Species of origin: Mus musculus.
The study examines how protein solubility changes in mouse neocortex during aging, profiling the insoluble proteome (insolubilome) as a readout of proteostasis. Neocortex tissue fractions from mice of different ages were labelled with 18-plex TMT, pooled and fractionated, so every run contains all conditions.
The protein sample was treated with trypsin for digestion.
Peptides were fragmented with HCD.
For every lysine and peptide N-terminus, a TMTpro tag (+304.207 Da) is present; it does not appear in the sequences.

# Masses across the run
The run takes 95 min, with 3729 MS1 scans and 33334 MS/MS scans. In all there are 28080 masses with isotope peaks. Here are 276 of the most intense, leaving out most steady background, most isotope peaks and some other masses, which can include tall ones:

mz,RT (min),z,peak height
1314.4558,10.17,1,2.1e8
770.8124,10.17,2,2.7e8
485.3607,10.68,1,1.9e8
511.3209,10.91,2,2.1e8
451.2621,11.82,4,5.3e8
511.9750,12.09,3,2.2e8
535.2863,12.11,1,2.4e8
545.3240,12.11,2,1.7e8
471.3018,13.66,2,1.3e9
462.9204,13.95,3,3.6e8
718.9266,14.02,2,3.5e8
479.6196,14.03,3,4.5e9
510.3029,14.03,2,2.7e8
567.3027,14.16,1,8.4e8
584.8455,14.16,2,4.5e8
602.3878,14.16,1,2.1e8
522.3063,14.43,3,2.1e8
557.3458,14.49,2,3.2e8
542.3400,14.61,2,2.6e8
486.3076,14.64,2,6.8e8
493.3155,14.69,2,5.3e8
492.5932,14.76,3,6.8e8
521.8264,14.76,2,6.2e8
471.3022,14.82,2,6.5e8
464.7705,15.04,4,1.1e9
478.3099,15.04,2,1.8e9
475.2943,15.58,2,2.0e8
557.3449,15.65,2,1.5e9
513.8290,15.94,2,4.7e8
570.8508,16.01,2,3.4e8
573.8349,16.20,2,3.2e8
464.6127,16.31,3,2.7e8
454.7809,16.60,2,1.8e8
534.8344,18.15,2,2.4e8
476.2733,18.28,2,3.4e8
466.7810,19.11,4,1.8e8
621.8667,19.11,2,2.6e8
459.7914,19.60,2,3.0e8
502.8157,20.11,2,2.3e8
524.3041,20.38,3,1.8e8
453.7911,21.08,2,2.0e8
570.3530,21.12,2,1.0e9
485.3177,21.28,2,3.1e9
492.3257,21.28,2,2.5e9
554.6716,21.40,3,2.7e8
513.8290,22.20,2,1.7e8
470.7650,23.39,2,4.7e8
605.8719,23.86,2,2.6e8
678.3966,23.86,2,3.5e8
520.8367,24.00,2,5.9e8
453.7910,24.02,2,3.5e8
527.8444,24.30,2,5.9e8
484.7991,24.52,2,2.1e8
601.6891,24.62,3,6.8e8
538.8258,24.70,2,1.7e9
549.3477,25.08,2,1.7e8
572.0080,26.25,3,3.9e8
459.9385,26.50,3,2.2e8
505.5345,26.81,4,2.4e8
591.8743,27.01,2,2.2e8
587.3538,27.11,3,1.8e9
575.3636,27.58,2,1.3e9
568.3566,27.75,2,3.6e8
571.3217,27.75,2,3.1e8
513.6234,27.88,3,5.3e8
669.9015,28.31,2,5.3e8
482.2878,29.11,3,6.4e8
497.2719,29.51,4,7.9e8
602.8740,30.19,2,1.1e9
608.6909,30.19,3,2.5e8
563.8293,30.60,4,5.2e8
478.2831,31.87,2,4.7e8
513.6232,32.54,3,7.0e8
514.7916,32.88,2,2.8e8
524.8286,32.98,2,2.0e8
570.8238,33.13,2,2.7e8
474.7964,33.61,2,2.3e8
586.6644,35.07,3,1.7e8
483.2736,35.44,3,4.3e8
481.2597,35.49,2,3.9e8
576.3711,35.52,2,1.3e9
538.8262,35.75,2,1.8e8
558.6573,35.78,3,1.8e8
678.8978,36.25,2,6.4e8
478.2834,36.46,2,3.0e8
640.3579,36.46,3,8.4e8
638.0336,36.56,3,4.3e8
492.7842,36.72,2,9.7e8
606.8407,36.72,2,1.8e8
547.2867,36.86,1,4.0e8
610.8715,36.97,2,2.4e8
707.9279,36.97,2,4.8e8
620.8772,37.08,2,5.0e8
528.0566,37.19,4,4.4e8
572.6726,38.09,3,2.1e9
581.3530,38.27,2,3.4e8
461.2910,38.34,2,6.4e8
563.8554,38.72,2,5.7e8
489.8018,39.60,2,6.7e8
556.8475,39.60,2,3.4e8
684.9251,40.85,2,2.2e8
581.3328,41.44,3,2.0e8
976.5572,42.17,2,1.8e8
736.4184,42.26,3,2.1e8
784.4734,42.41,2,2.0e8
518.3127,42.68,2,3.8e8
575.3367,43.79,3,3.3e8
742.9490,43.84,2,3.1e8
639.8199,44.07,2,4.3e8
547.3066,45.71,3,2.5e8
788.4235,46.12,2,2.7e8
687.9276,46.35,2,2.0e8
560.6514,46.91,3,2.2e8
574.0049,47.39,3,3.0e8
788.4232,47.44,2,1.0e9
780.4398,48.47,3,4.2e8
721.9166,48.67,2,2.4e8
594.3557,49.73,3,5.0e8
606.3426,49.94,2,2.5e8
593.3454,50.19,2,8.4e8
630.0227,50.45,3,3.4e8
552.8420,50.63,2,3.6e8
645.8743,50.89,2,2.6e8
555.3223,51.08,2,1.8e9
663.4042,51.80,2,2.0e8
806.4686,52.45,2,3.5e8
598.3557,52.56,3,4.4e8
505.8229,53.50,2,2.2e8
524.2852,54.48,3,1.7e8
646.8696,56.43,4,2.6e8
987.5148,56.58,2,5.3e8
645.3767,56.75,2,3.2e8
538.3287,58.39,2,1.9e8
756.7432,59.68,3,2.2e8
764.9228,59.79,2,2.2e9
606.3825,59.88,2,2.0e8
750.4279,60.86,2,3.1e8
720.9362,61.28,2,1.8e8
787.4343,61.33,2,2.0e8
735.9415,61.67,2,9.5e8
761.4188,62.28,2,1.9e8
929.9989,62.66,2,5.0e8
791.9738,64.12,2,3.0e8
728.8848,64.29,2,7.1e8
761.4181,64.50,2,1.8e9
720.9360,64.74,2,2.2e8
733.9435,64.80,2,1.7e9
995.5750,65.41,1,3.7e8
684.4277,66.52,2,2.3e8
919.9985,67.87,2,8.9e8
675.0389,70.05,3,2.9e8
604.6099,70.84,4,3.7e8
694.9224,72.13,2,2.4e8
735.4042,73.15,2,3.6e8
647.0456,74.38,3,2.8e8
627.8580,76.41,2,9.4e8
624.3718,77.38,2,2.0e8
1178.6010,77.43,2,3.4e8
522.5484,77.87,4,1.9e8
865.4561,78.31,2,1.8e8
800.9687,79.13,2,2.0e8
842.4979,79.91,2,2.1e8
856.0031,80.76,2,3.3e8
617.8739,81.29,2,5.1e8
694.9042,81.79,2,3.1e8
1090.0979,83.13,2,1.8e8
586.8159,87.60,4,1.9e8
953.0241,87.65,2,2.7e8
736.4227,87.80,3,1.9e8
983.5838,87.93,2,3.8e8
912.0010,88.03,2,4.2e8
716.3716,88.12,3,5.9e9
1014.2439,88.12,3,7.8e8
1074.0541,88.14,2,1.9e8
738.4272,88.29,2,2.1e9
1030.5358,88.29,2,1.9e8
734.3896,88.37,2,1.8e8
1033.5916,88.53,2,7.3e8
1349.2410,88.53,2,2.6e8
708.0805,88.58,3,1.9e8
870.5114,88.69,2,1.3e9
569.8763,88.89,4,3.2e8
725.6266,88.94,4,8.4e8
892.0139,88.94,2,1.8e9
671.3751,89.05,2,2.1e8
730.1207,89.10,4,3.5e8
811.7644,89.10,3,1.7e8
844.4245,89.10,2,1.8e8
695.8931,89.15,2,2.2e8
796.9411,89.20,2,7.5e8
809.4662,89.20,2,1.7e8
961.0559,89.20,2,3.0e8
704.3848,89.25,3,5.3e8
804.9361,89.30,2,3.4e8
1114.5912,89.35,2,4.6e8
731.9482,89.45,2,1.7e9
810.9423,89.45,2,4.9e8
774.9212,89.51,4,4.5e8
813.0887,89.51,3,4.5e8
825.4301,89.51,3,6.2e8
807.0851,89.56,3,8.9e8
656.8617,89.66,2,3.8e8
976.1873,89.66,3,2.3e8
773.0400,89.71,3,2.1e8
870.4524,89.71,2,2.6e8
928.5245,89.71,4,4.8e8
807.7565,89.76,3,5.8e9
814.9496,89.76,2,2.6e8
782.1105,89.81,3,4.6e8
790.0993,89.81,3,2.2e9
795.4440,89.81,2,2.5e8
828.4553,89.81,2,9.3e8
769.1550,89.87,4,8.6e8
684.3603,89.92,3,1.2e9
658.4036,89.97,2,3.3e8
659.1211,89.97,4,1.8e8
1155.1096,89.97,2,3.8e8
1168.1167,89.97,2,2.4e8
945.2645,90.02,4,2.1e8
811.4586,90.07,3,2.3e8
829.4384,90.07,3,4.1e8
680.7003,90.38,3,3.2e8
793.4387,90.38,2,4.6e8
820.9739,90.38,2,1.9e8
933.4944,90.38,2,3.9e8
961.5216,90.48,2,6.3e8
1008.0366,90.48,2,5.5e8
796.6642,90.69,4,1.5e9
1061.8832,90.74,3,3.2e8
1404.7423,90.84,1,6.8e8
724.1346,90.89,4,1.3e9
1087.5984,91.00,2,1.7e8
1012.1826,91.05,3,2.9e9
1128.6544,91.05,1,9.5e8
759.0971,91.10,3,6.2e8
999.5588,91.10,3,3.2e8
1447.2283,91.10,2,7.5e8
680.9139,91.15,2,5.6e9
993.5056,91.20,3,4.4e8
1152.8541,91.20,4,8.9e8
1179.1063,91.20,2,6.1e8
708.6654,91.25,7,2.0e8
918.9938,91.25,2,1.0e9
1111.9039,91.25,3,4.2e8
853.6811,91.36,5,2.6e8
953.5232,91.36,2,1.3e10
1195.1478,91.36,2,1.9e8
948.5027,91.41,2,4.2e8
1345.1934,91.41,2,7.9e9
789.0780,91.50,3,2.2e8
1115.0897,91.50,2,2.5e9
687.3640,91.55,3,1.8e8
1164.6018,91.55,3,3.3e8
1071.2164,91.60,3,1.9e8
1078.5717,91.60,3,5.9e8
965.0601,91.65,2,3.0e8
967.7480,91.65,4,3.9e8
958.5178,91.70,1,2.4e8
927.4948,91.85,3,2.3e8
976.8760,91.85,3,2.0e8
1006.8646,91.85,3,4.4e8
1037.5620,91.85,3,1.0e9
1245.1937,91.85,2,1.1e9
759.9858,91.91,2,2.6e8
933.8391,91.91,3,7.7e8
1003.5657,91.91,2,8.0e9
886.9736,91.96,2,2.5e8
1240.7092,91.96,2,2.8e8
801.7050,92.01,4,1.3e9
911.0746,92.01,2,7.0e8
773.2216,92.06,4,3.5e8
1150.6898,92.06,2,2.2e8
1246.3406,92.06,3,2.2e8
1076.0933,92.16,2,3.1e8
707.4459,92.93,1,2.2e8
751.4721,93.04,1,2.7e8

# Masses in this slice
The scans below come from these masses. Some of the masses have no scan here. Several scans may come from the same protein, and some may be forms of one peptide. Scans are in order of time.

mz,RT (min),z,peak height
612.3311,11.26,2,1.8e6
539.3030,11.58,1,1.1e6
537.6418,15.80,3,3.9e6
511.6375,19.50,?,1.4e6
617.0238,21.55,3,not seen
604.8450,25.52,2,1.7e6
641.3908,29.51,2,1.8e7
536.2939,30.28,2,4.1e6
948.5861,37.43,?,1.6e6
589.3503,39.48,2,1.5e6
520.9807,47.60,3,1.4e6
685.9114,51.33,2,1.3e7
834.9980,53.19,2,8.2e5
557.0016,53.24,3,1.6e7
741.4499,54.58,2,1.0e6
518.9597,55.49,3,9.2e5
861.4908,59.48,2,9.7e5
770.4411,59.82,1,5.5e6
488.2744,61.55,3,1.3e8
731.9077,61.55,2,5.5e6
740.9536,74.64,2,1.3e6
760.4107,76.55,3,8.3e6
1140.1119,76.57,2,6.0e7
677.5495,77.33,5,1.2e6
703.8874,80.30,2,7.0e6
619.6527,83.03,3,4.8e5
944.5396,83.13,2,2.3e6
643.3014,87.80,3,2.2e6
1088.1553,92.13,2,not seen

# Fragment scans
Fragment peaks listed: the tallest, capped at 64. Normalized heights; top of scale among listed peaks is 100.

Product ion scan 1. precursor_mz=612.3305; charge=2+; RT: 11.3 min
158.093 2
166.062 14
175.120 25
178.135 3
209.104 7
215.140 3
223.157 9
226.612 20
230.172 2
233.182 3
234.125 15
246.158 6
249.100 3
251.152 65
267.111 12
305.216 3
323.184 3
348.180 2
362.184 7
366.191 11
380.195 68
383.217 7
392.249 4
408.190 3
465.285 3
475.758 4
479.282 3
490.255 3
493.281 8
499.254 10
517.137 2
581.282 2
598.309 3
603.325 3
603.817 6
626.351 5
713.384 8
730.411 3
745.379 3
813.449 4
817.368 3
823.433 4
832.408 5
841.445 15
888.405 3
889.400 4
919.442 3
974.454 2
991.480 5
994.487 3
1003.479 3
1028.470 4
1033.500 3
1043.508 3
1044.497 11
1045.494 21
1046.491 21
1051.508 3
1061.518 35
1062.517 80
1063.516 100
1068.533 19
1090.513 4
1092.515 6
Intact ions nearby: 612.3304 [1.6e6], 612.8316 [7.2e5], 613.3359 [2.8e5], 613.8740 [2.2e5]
Sequence: SSFSQHAR [high]
Protein: Prelamin-A/C (Lmna, P48678)
Peaks accounted for:
158.093,y1-NH3
175.120,y1
246.158,y2
305.216,whole tag
366.191,y3-NH3
383.217,y3
392.249,b1
479.282,b2
581.282,y5-NH3
598.309,y5
603.325,p-H2O^2+
603.817,p-NH3^2+
626.351,b3
713.384,b4
745.379,y6
813.449,a5
823.433,b5-H2O
832.408,y7
841.445,b5

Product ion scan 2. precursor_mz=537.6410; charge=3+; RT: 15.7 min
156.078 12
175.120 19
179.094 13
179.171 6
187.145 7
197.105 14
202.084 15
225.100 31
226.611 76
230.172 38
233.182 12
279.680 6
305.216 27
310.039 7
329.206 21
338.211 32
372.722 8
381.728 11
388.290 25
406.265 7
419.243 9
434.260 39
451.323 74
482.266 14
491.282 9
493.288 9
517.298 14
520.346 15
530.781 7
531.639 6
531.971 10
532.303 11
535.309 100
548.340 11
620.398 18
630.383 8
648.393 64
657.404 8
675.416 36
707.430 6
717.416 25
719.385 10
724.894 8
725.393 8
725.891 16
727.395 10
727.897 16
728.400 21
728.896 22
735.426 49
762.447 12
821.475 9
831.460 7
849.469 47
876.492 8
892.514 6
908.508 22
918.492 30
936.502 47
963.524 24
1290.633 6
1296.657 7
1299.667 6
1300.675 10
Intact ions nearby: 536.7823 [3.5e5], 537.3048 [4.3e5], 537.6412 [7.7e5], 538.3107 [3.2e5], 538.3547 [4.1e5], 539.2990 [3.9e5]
Sequence: ETISNSHSK [high]
Protein: tRNA wybutosine-synthesizing protein 3 homolog (Tyw3, Q8BSA9)
Peaks accounted for:
197.105,int(SH-CO)
202.084,int(SN)
225.100,int(SH)
305.216,whole tag
329.206,y3-H2O^2+
338.211,y3^2+
372.722,y4-H2O^2+
381.728,y4^2+
406.265,a1
434.260,b1
451.323,y1
482.266,y6^2+
517.298,b2-H2O
520.346,y2-H2O
531.639,p-H2O^3+
531.971,p-NH3^3+
532.303,p-NH3^3+ isotope
535.309,b2
620.398,a3
630.383,b3-H2O
648.393,b3
657.404,y3-H2O
675.416,y3
707.430,a4
717.416,b4-H2O
735.426,b4
762.447,y4
821.475,a5
831.460,b5-H2O
849.469,b5
876.492,y5
908.508,a6
918.492,b6-H2O
936.502,b6
963.524,y6

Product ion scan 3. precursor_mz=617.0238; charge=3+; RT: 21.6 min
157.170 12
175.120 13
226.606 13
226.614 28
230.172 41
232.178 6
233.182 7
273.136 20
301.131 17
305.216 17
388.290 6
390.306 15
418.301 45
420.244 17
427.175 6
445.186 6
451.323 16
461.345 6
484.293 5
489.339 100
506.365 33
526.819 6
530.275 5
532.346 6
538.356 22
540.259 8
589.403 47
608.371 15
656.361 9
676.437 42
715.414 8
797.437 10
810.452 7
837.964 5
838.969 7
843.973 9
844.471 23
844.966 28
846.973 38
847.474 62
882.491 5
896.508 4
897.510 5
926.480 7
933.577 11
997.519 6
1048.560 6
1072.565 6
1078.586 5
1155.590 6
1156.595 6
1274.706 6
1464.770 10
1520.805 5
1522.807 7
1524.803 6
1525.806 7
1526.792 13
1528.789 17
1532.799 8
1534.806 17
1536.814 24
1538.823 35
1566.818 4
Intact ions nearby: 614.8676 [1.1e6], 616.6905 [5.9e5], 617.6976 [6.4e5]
Sequence: DKAEGSDSK [fairly high]
Protein: HECT domain E3 ubiquitin protein ligase 4 (Hectd4, E9Q2E4)
Peaks accounted for:
305.216,whole tag
420.244,b1
451.323,y1
526.819,b4^2+
538.356,y2
656.361,b7^2+
715.414,y8^2+
797.437,y5
926.480,y6
997.519,y7

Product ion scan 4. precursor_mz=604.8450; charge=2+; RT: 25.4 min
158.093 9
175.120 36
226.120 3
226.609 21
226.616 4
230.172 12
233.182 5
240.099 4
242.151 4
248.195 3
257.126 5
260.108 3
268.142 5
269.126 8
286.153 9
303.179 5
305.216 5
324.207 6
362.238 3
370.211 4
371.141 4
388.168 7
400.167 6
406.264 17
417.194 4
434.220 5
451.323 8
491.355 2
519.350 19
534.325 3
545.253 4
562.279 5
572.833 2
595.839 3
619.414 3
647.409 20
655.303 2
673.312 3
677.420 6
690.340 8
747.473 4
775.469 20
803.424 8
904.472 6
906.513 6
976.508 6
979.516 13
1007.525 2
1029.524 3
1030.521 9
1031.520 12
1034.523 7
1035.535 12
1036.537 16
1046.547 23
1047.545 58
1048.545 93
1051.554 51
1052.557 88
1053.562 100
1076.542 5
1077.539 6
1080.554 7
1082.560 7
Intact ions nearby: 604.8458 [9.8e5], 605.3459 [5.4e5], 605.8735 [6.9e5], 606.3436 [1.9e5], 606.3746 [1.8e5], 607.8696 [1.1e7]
Sequence: TIQQMQR [high]
Protein: Receptor-type tyrosine-protein phosphatase-like N (Ptprn, Q60673)
Peaks accounted for:
158.093,y1-NH3
175.120,y1
286.153,y2-NH3
303.179,y2
305.216,whole tag
370.211,int(IQQ)
388.168,int(QQM)
406.264,b1
417.194,y3-NH3
434.220,y3
491.355,a2
519.350,b2
545.253,y4-NH3
562.279,y4
595.839,p-H2O^2+
619.414,a3
647.409,b3
673.312,y5-NH3
690.340,y5
747.473,a4
775.469,b4
803.424,y6
906.513,b5

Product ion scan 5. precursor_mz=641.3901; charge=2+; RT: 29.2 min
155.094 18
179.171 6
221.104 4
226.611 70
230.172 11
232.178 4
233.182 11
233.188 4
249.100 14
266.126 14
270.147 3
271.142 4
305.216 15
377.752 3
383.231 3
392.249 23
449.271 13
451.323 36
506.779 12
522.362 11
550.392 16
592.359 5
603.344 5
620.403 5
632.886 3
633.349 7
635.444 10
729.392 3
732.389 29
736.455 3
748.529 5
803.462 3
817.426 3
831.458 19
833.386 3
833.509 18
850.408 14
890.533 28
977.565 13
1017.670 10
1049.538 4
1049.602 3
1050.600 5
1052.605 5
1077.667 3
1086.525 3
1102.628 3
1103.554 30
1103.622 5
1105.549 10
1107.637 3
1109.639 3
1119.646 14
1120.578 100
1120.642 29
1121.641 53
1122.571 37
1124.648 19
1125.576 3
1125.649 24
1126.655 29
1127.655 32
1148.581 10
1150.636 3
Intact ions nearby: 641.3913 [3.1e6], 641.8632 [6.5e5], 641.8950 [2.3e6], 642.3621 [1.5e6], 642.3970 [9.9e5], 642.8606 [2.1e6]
Sequence: SGPGEVK [high]
Protein: Isoform 4 of Synaptotagmin-7 (Syt7, Q9R0N7-4) (or a close relative)
Peaks accounted for:
305.216,whole tag
392.249,b1
449.271,b2
451.323,y1
550.392,y2
603.344,b4
732.389,b5
736.455,y4
803.462,a6
831.458,b6
833.509,y5
890.533,y6

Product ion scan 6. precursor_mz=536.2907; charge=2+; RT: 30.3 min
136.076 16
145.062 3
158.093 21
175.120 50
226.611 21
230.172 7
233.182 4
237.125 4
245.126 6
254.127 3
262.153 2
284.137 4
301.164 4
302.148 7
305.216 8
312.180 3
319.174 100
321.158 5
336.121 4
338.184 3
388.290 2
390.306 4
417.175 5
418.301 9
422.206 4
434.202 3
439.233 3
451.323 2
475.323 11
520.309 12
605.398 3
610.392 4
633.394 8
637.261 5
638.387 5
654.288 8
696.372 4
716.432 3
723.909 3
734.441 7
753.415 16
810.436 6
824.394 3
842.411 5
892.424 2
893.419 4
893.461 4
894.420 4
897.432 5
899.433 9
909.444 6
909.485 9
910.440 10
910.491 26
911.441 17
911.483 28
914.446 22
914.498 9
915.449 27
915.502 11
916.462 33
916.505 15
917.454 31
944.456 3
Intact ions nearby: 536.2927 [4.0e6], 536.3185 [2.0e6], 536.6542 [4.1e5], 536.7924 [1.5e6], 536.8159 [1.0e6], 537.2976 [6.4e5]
Sequence: LGYDGSR [fairly high]
Protein: Coiled-coil and C2 domain-containing protein 1A (Cc2d1a, Q8K1A6)
Peaks accounted for:
136.076,Imm-Y
145.062,int(GS)
158.093,y1-NH3
175.120,y1
245.126,y2-NH3
262.153,y2
301.164,y3-H2O
302.148,y3-NH3
305.216,whole tag
319.174,y3
336.121,int(GYD)
390.306,a1
417.175,y4-NH3
418.301,b1
434.202,y4
475.323,b2
610.392,a3
637.261,y6-NH3
638.387,b3
654.288,y6
753.415,b4
810.436,b5
Probable second peptide in the scan: AGSITYR/2 at m/z 536.31, with y2 338.184, y3 439.233, b3 520.309, b4 633.394, y6 696.372, b5 734.441

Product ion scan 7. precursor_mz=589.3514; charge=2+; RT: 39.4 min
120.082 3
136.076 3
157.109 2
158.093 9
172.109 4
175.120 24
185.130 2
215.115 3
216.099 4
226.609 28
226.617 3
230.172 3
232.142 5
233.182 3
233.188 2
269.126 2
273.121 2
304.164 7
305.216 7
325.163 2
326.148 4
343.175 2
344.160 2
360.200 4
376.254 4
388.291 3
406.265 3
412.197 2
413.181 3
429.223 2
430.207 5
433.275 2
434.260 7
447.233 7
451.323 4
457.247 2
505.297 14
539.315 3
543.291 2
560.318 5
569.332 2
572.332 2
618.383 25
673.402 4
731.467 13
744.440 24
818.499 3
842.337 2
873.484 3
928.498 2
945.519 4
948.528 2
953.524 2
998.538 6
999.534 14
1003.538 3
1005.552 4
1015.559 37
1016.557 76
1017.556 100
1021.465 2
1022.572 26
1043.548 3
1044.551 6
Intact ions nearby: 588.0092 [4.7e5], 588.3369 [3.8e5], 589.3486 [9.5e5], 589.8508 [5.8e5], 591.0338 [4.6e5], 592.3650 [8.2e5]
Sequence: EALISQGR [high]
Protein: Coiled-coil domain-containing protein 127 (Ccdc127, Q3TC33)
Peaks accounted for:
157.109,y1-H2O
158.093,y1-NH3
175.120,y1
215.115,y2-NH3
232.142,y2
273.121,int(SQG)
305.216,whole tag
343.175,y3-NH3
360.200,y3
406.265,a1
429.223,y4-H2O
430.207,y4-NH3
434.260,b1
447.233,y4
505.297,b2
543.291,y5-NH3
560.318,y5
618.383,b3
673.402,y6
731.467,b4
744.440,y7
818.499,b5

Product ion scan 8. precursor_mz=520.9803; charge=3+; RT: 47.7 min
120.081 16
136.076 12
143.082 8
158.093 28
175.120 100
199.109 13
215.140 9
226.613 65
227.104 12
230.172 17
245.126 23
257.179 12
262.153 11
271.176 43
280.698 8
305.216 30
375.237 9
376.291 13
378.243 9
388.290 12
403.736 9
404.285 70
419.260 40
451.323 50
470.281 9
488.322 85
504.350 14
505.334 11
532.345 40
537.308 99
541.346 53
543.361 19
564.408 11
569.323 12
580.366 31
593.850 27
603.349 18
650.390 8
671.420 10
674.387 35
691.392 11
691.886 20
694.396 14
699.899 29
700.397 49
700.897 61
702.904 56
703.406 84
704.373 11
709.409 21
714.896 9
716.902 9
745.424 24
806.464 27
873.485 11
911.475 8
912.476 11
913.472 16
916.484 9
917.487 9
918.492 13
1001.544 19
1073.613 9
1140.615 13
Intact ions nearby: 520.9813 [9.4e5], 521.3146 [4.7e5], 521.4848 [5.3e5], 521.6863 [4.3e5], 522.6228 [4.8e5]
Sequence: VRQQAADLISR [high]
Protein: Splicing factor 3B subunit 1 (Sf3b1, Q99NB9)
Peaks accounted for:
158.093,y1-NH3
175.120,y1
245.126,y2-NH3
262.153,y2
280.698,b2^2+
305.216,whole tag
375.237,y3
376.291,a1
404.285,b1
488.322,y4
537.308,b7^2+
543.361,b2-NH3
593.850,b8^2+
603.349,y5
650.390,b9^2+
671.420,b3-NH3
674.387,y6
745.424,y7
873.485,y8
1001.544,y9
1073.613,b7
1140.615,y10-NH3

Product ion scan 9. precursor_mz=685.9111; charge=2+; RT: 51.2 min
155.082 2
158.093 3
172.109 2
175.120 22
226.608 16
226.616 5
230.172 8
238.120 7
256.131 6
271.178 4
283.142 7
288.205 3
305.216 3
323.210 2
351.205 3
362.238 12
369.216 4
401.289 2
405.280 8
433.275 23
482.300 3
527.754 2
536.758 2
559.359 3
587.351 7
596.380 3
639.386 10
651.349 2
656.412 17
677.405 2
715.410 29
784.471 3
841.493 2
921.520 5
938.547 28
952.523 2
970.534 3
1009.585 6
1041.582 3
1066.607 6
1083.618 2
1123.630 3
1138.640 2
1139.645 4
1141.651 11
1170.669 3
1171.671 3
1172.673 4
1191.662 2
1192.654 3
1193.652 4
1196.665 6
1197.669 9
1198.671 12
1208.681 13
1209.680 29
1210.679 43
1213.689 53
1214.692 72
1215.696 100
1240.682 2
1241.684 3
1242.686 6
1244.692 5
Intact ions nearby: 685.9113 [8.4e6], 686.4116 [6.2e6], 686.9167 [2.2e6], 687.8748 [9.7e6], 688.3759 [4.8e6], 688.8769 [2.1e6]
Sequence: GAPGQPGTILR [high]
Protein: Host cell factor 1 (Hcfc1, Q61191)
Peaks accounted for:
158.093,y1-NH3
175.120,y1
238.120,int(PGT-H2O)
256.131,int(PGT)
271.178,y2-NH3
283.142,int(PGQ)
288.205,y2
305.216,whole tag
362.238,b1
369.216,int(PGTI)
401.289,y3
405.280,a2
433.275,b2
482.300,int(PGTIL)
559.359,y5
587.351,b4
639.386,y6-NH3
656.412,y6
715.410,b5
784.471,y7
841.493,y8
921.520,y9-NH3
938.547,y9
952.523,b8-H2O
970.534,b8
1009.585,y10
1083.618,b9

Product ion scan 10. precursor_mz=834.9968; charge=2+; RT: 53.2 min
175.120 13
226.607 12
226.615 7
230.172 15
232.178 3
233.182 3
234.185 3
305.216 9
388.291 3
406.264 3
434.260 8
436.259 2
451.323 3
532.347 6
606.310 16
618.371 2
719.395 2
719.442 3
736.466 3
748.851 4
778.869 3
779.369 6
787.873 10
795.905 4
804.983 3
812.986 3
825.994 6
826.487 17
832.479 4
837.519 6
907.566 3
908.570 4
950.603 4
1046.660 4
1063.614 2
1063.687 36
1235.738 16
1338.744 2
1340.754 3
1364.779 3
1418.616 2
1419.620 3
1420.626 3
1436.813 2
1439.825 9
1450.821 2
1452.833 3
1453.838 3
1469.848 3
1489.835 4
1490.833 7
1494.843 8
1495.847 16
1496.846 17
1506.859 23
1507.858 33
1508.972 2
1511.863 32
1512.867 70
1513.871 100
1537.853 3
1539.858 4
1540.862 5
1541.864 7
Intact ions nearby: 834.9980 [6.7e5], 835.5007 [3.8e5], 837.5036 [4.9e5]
Sequence: EGDLLTKER [high]
Protein: Cytoplasmic FMR1-interacting protein 2 (Cyfip2, Q5SQX6) (or a close relative)
Peaks accounted for:
175.120,y1
305.216,whole tag
406.264,a1
434.260,b1
532.347,y6^2+
606.310,b3
618.371,y8^2+
719.395,b4
719.442,y3-NH3
736.466,y3
825.994,p-H2O^2+
826.487,p-NH3^2+
832.479,b5
837.519,y4
950.603,y5
1046.660,y6-NH3
1063.687,y6
1235.738,y8

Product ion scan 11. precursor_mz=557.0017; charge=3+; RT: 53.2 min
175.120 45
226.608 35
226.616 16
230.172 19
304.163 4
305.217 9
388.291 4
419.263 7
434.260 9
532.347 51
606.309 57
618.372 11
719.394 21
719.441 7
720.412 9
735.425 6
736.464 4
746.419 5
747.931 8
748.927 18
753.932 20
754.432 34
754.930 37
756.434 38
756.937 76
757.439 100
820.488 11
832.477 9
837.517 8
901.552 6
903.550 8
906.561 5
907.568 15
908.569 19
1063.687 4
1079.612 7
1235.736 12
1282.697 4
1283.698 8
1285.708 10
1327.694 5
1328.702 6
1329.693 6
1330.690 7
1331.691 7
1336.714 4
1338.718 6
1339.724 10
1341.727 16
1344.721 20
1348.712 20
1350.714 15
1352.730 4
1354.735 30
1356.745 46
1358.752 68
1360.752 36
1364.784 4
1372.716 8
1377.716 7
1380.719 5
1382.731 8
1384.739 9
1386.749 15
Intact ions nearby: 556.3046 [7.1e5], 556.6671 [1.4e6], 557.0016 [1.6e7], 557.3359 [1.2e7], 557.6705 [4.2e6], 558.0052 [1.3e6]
Same neutral mass as scan 10, at another charge and at about the same time. Shared peaks include scan 10's b5, y1, y3, y4, y6, y6^2+, y8 and y8^2+.
Sequence: EGDLLTKER [high]
Protein: Cytoplasmic FMR1-interacting protein 2 (Cyfip2, Q5SQX6) (or a close relative)
Peaks accounted for:
175.120,y1
304.163,y2
305.217,whole tag
419.263,y4^2+
434.260,b1
532.347,y6^2+
606.309,b3
618.372,y8^2+
719.394,b4
719.441,y3-NH3
736.464,y3
820.488,y4-NH3
832.477,b5
837.517,y4
1063.687,y6
1235.736,y8

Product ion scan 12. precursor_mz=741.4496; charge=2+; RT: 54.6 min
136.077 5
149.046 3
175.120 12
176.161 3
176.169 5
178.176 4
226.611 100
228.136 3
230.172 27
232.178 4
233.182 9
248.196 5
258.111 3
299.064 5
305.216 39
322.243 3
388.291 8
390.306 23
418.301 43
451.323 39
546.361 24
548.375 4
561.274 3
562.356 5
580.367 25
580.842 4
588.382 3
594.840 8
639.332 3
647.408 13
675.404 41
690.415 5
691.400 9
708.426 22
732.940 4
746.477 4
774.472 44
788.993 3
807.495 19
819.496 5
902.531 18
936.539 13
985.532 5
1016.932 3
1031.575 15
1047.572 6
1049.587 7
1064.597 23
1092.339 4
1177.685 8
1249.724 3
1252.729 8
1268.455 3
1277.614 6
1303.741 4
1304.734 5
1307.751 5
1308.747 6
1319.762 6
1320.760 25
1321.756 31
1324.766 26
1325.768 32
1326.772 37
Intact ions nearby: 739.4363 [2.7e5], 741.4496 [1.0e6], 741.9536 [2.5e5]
Sequence: IQEVQEK [high]
Protein: Rap1 GTPase-activating protein 1 (Rap1gap, A2ALS5) (or a close relative)
Peaks accounted for:
228.136,int(VQ)
258.111,int(QE)
305.216,whole tag
390.306,a1
418.301,b1
451.323,y1
546.361,b2
562.356,y2-H2O
580.367,y2
647.408,a3
675.404,b3
690.415,y3-H2O
691.400,y3-NH3
708.426,y3
732.940,p-NH3^2+
746.477,a4
774.472,b4
807.495,y4
902.531,b5
936.539,y5
1031.575,b6
1047.572,y6-NH3
1064.597,y6

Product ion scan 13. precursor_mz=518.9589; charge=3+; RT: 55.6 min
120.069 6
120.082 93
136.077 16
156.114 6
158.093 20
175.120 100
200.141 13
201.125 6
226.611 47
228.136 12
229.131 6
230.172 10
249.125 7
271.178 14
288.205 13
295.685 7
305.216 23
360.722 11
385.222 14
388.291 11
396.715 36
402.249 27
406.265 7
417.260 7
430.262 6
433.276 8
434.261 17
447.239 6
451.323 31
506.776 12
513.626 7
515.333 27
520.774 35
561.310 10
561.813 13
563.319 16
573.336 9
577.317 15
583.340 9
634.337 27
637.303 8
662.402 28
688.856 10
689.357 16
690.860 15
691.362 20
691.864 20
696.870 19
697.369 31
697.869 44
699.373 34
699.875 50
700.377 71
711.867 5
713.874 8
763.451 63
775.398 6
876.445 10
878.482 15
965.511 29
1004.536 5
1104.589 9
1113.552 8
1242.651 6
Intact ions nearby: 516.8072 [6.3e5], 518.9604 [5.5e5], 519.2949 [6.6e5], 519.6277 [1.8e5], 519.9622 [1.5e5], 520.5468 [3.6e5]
Sequence: ERSDTFINLR [high]
Protein: Calpain-2 catalytic subunit (Capn2, O08529)
Peaks accounted for:
120.082,Imm-F
158.093,y1-NH3
175.120,y1
200.141,int(IN-CO)
228.136,int(IN)
249.125,int(TF)
271.178,y2-NH3
288.205,y2
295.685,b2^2+
305.216,whole tag
385.222,y3-NH3
396.715,b4^2+
402.249,y3
406.265,a1
434.261,b1
447.239,b5^2+
515.333,y4
520.774,b6^2+
561.310,y9^2+
561.813,y9^2+ isotope
573.336,b2-NH3
577.317,b7^2+
634.337,b8^2+
662.402,y5
763.451,y6
775.398,b4-NH3
876.445,b5-NH3
878.482,y7
965.511,y8
1104.589,y9-NH3

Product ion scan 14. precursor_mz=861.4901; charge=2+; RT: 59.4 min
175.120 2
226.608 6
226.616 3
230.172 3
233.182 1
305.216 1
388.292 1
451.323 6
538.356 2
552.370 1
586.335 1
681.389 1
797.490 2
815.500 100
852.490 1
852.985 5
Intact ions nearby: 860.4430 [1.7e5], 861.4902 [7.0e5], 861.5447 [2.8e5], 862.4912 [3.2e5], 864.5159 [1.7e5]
Sequence: LRITESEEVVSR [low]
Protein: Prelamin-A/C (Lmna, P48678), if the peptide is right
Peaks accounted for:
175.120,y1
305.216,whole tag
681.389,b9^2+
852.490,p-H2O^2+
852.985,p-NH3^2+

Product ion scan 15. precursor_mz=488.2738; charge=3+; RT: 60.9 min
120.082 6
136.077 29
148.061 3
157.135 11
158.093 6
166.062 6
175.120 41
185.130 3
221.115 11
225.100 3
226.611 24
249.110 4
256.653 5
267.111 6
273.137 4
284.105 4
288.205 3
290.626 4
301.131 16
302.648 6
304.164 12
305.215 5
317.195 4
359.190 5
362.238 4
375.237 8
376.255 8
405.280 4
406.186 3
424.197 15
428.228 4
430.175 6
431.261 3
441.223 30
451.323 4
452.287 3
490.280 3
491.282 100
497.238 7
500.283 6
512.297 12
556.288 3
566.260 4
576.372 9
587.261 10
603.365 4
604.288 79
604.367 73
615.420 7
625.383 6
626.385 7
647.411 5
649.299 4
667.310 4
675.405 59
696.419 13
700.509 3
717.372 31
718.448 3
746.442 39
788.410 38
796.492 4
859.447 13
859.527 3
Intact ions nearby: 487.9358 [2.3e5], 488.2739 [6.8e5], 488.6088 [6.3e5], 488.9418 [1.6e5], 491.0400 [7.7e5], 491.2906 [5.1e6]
Sequence: ADLAAIYHER [high]
Protein: Glycerophosphocholine cholinephosphodiesterase ENPP6 (Enpp6, Q8BGN3)
Peaks accounted for:
136.077,Imm-Y
157.135,int(LA-CO)
158.093,y1-NH3
175.120,y1
185.130,int(LA)
221.115,y3^2+
267.111,int(HE)
273.137,int(YH-CO)
301.131,int(YH)
302.648,y4^2+
304.164,y2
305.215,whole tag
359.190,y5^2+
376.255,b1
424.197,y3-NH3
430.175,int(YHE)
441.223,y3
491.282,b2
576.372,a3
587.261,y4-NH3
604.288,y4
604.367,b3
647.411,a4
675.405,b4
717.372,y5
718.448,a5
746.442,b5
788.410,y6
859.447,y7
859.527,b6

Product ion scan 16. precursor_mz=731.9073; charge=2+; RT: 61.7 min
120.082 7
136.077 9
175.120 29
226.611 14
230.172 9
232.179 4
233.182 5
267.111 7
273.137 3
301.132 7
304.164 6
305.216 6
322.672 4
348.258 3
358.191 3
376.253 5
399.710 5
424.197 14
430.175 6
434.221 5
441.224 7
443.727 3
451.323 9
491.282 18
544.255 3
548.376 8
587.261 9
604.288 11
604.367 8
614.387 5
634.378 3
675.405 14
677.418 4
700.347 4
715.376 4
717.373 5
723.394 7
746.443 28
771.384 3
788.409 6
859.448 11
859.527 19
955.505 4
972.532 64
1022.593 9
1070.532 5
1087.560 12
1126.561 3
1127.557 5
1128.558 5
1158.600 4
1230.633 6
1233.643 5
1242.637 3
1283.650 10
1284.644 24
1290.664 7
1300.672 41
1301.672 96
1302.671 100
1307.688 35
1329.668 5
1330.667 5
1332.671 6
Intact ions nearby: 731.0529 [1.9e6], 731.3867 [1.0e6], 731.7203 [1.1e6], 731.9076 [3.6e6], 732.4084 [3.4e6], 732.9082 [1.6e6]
The same neutral mass as scan 15, at another charge. Shared peaks include scan 15's b6, y1, y2, y3, y4, y5, y6 and y7.
Sequence: ADLAAIYHER [high]
Protein: Glycerophosphocholine cholinephosphodiesterase ENPP6 (Enpp6, Q8BGN3)
Peaks accounted for:
136.077,Imm-Y
175.120,y1
304.164,y2
305.216,whole tag
348.258,a1
376.253,b1
424.197,y3-NH3
430.175,int(YHE)
441.224,y3
491.282,b2
587.261,y4-NH3
604.288,y4
604.367,b3
675.405,b4
700.347,y5-NH3
717.373,y5
723.394,p-NH3^2+
746.443,b5
771.384,y6-NH3
788.409,y6
859.448,y7
859.527,b6
955.505,y8-NH3
972.532,y8
1022.593,b7
1070.532,y9-NH3
1087.560,y9

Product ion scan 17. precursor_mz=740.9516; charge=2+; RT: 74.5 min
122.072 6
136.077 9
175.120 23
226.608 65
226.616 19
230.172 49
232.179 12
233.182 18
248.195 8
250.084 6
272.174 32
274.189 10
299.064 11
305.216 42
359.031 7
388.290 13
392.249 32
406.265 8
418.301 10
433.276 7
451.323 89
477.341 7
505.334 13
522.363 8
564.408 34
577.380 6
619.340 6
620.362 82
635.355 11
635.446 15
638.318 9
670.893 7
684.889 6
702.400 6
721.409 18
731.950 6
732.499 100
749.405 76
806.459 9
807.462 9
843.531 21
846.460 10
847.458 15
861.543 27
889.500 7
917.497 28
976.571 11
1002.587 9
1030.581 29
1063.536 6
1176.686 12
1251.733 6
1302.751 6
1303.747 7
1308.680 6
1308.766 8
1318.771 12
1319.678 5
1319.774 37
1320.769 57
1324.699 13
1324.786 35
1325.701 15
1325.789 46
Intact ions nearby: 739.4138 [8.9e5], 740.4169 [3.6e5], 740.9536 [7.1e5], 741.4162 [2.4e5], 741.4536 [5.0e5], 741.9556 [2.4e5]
Sequence: SLDEPALK [high]
Protein: Mediator of RNA polymerase II transcription subunit 16 (Med16, Q6PGF3)
Peaks accounted for:
305.216,whole tag
392.249,b1
451.323,y1
477.341,a2
505.334,b2
564.408,y2
620.362,b3
635.446,y3
721.409,a4
731.950,p-H2O^2+
732.499,y4
749.405,b4
843.531,y5-H2O
846.460,b5
861.543,y5
889.500,a6
917.497,b6
976.571,y6
1002.587,a7
1030.581,b7

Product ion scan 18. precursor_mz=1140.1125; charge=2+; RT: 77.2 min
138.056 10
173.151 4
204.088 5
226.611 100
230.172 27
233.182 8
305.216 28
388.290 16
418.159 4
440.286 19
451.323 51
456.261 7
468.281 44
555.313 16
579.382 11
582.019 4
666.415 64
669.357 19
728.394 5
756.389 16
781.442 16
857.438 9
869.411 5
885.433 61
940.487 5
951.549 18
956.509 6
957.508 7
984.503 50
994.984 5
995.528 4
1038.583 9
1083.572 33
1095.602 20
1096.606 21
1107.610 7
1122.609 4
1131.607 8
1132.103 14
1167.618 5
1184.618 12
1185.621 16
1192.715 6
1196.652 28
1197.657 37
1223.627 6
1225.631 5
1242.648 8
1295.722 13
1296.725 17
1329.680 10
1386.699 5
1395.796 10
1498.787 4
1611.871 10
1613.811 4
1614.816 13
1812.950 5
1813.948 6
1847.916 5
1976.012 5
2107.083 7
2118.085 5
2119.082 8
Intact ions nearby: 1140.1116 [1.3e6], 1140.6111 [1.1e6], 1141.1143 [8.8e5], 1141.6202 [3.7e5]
Sequence: YSNSEVVTGSGLDSQK [high]
Protein: Cytoplasmic FMR1-interacting protein 2 (Cyfip2, Q5SQX6)
Peaks accounted for:
305.216,whole tag
418.159,int(SNSE)
440.286,a1
451.323,y1
468.281,b1
555.313,b2
579.382,y2
666.415,y3
669.357,b3
728.394,a4
756.389,b4
781.442,y4
857.438,a5
885.433,b5
951.549,y6
956.509,a6
957.508,a6 isotope
984.503,b6
1038.583,y7
1083.572,b7
1095.602,y8
1096.606,y8 isotope
1131.607,p-NH3^2+
1132.103,p-NH3^2+ isotope
1184.618,b8
1185.621,b8 isotope
1196.652,y9
1197.657,y9 isotope
1223.627,b9-H2O
1295.722,y10
1296.725,y10 isotope
1498.787,b12
1613.811,b13

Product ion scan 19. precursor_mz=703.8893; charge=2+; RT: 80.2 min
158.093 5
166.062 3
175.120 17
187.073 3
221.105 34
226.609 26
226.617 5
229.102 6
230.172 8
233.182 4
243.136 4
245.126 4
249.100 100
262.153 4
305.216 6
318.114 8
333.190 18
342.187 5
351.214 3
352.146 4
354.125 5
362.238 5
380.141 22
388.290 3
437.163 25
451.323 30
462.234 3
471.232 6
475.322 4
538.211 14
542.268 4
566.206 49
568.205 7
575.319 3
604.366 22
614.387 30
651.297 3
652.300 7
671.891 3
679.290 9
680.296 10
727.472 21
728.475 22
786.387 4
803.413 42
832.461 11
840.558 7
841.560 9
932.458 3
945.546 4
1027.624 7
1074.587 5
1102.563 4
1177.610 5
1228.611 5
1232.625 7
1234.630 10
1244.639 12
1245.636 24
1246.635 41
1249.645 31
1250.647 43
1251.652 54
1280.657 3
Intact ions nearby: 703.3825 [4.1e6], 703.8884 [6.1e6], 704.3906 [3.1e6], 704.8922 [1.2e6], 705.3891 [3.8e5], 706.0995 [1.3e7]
Sequence: GLEPMLEASR [high]
Protein: Coiled-coil and C2 domain-containing protein 1A (Cc2d1a, Q8K1A6)
Peaks accounted for:
158.093,y1-NH3
175.120,y1
245.126,y2-NH3
262.153,y2
305.216,whole tag
333.190,y3
362.238,b1
462.234,y4
475.322,b2
575.319,y5
604.366,b3
786.387,y7-NH3
803.413,y7
832.461,b5
932.458,y8
945.546,b6
1074.587,b7

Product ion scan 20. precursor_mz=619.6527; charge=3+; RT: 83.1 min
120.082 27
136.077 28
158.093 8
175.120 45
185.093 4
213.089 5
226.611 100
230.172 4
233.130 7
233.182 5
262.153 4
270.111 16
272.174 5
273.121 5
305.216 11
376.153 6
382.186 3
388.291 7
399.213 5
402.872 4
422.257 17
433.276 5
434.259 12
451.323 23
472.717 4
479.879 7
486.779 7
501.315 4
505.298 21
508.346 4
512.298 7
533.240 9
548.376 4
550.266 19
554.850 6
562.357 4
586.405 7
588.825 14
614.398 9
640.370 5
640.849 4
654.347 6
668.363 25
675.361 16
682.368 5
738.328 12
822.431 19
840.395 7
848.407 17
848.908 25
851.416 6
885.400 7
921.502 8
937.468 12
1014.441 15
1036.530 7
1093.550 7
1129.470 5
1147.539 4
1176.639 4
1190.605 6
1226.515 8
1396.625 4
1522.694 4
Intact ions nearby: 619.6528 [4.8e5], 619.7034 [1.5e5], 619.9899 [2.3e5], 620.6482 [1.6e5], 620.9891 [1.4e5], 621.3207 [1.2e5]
Sequence: RGLPDEFGMPYDR [high]
Protein: Protein shisa-6 (Shisa6, Q3UH99)
Peaks accounted for:
120.082,Imm-F
136.077,Imm-Y
158.093,y1-NH3
175.120,y1
273.121,y2-NH3
305.216,whole tag
376.153,int(PYD)
422.257,b5^2+
486.779,b6^2+
501.315,b2-NH3
533.240,y4-NH3
550.266,y4
588.825,b8^2+
614.398,b3-NH3
654.347,b9^2+
738.328,y6
885.400,y7
1014.441,y8
1129.470,y9
1176.639,b8
1226.515,y10
1396.625,y12

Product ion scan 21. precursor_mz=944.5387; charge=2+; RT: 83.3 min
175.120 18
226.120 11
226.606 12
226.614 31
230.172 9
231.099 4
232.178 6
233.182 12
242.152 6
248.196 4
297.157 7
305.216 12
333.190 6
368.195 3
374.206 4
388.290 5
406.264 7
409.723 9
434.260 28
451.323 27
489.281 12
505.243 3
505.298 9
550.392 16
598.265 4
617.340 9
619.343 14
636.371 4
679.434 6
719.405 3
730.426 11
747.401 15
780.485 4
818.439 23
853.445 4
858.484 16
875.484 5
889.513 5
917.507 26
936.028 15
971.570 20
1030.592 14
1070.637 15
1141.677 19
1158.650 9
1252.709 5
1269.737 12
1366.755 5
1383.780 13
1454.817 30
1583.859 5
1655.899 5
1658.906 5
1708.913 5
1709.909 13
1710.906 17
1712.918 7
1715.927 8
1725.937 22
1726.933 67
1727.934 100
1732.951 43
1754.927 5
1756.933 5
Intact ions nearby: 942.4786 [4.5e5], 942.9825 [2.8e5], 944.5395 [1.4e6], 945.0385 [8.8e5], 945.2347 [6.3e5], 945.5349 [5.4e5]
Sequence: EANQAVIQLQGVSAR [high]
Protein: Kelch-like protein 26 (Klhl26, Q8BGY4)
Peaks accounted for:
175.120,y1
242.152,int(IQ)
305.216,whole tag
333.190,y3
406.264,a1
434.260,b1
489.281,y5
505.298,b2
617.340,y6
619.343,b3
719.405,y14-NH3^2+
730.426,y7
747.401,b4
818.439,b5
858.484,y8
889.513,a6
917.507,b6
936.028,p-NH3^2+
971.570,y9
1030.592,b7
1070.637,y10
1141.677,y11
1158.650,b8
1252.709,y12-NH3
1269.737,y12
1366.755,y13-NH3
1383.780,y13
1454.817,y14

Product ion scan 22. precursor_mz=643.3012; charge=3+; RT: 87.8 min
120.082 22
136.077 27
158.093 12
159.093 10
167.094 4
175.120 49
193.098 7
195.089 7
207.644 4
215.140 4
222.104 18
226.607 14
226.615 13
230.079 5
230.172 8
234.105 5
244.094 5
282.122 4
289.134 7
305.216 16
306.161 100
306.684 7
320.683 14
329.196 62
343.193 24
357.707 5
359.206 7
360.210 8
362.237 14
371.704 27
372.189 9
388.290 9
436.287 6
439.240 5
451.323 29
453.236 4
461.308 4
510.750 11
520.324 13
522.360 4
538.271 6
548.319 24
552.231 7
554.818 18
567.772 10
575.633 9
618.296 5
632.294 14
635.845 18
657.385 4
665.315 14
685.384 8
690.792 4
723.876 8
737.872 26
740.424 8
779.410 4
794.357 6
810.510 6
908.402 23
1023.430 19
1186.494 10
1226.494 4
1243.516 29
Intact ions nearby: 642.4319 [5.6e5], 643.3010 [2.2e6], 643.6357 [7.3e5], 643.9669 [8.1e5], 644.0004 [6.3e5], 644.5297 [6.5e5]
Sequence: GWHGYDNELMDMR [high]
Protein: Glycerophosphocholine cholinephosphodiesterase ENPP6 (Enpp6, Q8BGN3)
Peaks accounted for:
136.077,Imm-Y
158.093,y1-NH3
159.093,Imm-W
167.094,int(HG-CO)
175.120,y1
195.089,int(HG)
230.079,int(DN)
244.094,int(NE)
289.134,y2-NH3
305.216,whole tag
306.161,y2
343.193,b3^2+
362.237,b1
371.704,b4^2+
453.236,b5^2+
510.750,b6^2+
520.324,a2
548.319,b2
552.231,y4
567.772,b7^2+
632.294,b8^2+
657.385,a3
665.315,y5
685.384,b3
690.792,y11^2+
794.357,y6
908.402,y7
1023.430,y8
1186.494,y9
1226.494,y10-NH3
1243.516,y10

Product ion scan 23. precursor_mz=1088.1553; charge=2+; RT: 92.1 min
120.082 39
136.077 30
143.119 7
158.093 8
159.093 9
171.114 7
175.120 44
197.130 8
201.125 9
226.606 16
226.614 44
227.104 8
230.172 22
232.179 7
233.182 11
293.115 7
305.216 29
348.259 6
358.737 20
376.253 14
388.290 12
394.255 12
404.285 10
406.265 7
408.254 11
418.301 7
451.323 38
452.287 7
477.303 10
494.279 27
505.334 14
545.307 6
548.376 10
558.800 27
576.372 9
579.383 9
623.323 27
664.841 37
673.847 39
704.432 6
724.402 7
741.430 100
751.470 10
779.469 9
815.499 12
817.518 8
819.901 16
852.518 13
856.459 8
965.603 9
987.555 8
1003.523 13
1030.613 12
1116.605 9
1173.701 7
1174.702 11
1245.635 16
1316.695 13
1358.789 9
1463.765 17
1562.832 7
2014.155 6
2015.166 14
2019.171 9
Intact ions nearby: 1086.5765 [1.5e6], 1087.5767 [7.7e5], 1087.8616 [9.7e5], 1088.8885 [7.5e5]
Sequence: ATVQLLTNPFIGLLTNR [fairly high]
Protein: Synaptic vesicular amine transporter (Slc18a2, Q8BRU6)
Peaks accounted for:
120.082,Imm-F
158.093,y1-NH3
175.120,y1
305.216,whole tag
348.259,a1
376.253,b1
477.303,b2
548.376,a3
576.372,b3
704.432,b4
817.518,b5
1030.613,y9
1358.789,y12

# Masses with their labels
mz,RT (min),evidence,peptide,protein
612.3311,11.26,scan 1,SSFSQHAR,Lmna
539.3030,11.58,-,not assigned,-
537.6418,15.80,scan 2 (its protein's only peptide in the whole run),ETISNSHSK,Tyw3 (rests on one peptide)
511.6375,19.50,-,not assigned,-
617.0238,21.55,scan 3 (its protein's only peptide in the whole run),DKAEGSDSK,Hectd4 (rests on one peptide)
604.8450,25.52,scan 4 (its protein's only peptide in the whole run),TIQQMQR,Ptprn (rests on one peptide)
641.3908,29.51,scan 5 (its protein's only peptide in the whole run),SGPGEVK,Syt7 (or a close relative) (rests on one peptide)
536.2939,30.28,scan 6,LGYDGSR,Cc2d1a
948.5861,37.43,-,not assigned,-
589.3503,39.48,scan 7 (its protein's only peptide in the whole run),EALISQGR,Ccdc127 (rests on one peptide)
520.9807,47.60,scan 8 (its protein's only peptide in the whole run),VRQQAADLISR,Sf3b1 (rests on one peptide)
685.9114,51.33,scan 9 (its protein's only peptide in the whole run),GAPGQPGTILR,Hcfc1 (rests on one peptide)
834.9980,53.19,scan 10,EGDLLTKER,Cyfip2 (or a close relative)
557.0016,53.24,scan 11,EGDLLTKER,Cyfip2 (or a close relative)
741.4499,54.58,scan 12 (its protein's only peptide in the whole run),IQEVQEK,Rap1gap (or a close relative) (rests on one peptide)
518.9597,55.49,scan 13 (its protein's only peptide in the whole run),ERSDTFINLR,Capn2 (rests on one peptide)
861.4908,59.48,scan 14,LRITESEEVVSR (uncertain),"Lmna, if the peptide is right"
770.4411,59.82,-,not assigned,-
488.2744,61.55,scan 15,ADLAAIYHER,Enpp6
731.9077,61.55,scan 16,ADLAAIYHER,Enpp6
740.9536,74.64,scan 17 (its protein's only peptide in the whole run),SLDEPALK,Med16 (rests on one peptide)
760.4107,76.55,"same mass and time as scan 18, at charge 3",YSNSEVVTGSGLDSQK,Cyfip2
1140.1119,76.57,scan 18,YSNSEVVTGSGLDSQK,Cyfip2
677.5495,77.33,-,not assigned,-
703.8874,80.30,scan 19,GLEPMLEASR,Cc2d1a
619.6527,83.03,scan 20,RGLPDEFGMPYDR,Shisa6
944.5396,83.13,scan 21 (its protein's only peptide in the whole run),EANQAVIQLQGVSAR,Klhl26 (rests on one peptide)
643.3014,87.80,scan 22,GWHGYDNELMDMR,Enpp6
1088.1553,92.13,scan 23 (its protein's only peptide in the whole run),ATVQLLTNPFIGLLTNR,Slc18a2 (rests on one peptide)

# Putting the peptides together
- Scans 6 and 19: 2 peptides of Coiled-coil and C2 domain-containing protein 1A (Cc2d1a, Q8K1A6). These scans cover residues 522-531 and 915-921 of its 943 residues.
- Scans 10, 11 and 18: 2 peptides of Cytoplasmic FMR1-interacting protein 2 (Cyfip2, Q5SQX6). These scans cover residues 366-381 and 1076-1084 of its 1253 residues. 1 of the peptides could also come from a close relative.
- Scans 15, 16 and 22: 2 peptides of Glycerophosphocholine cholinephosphodiesterase ENPP6 (Enpp6, Q8BGN3). These scans cover residues 182-191 and 352-364 of its 440 residues.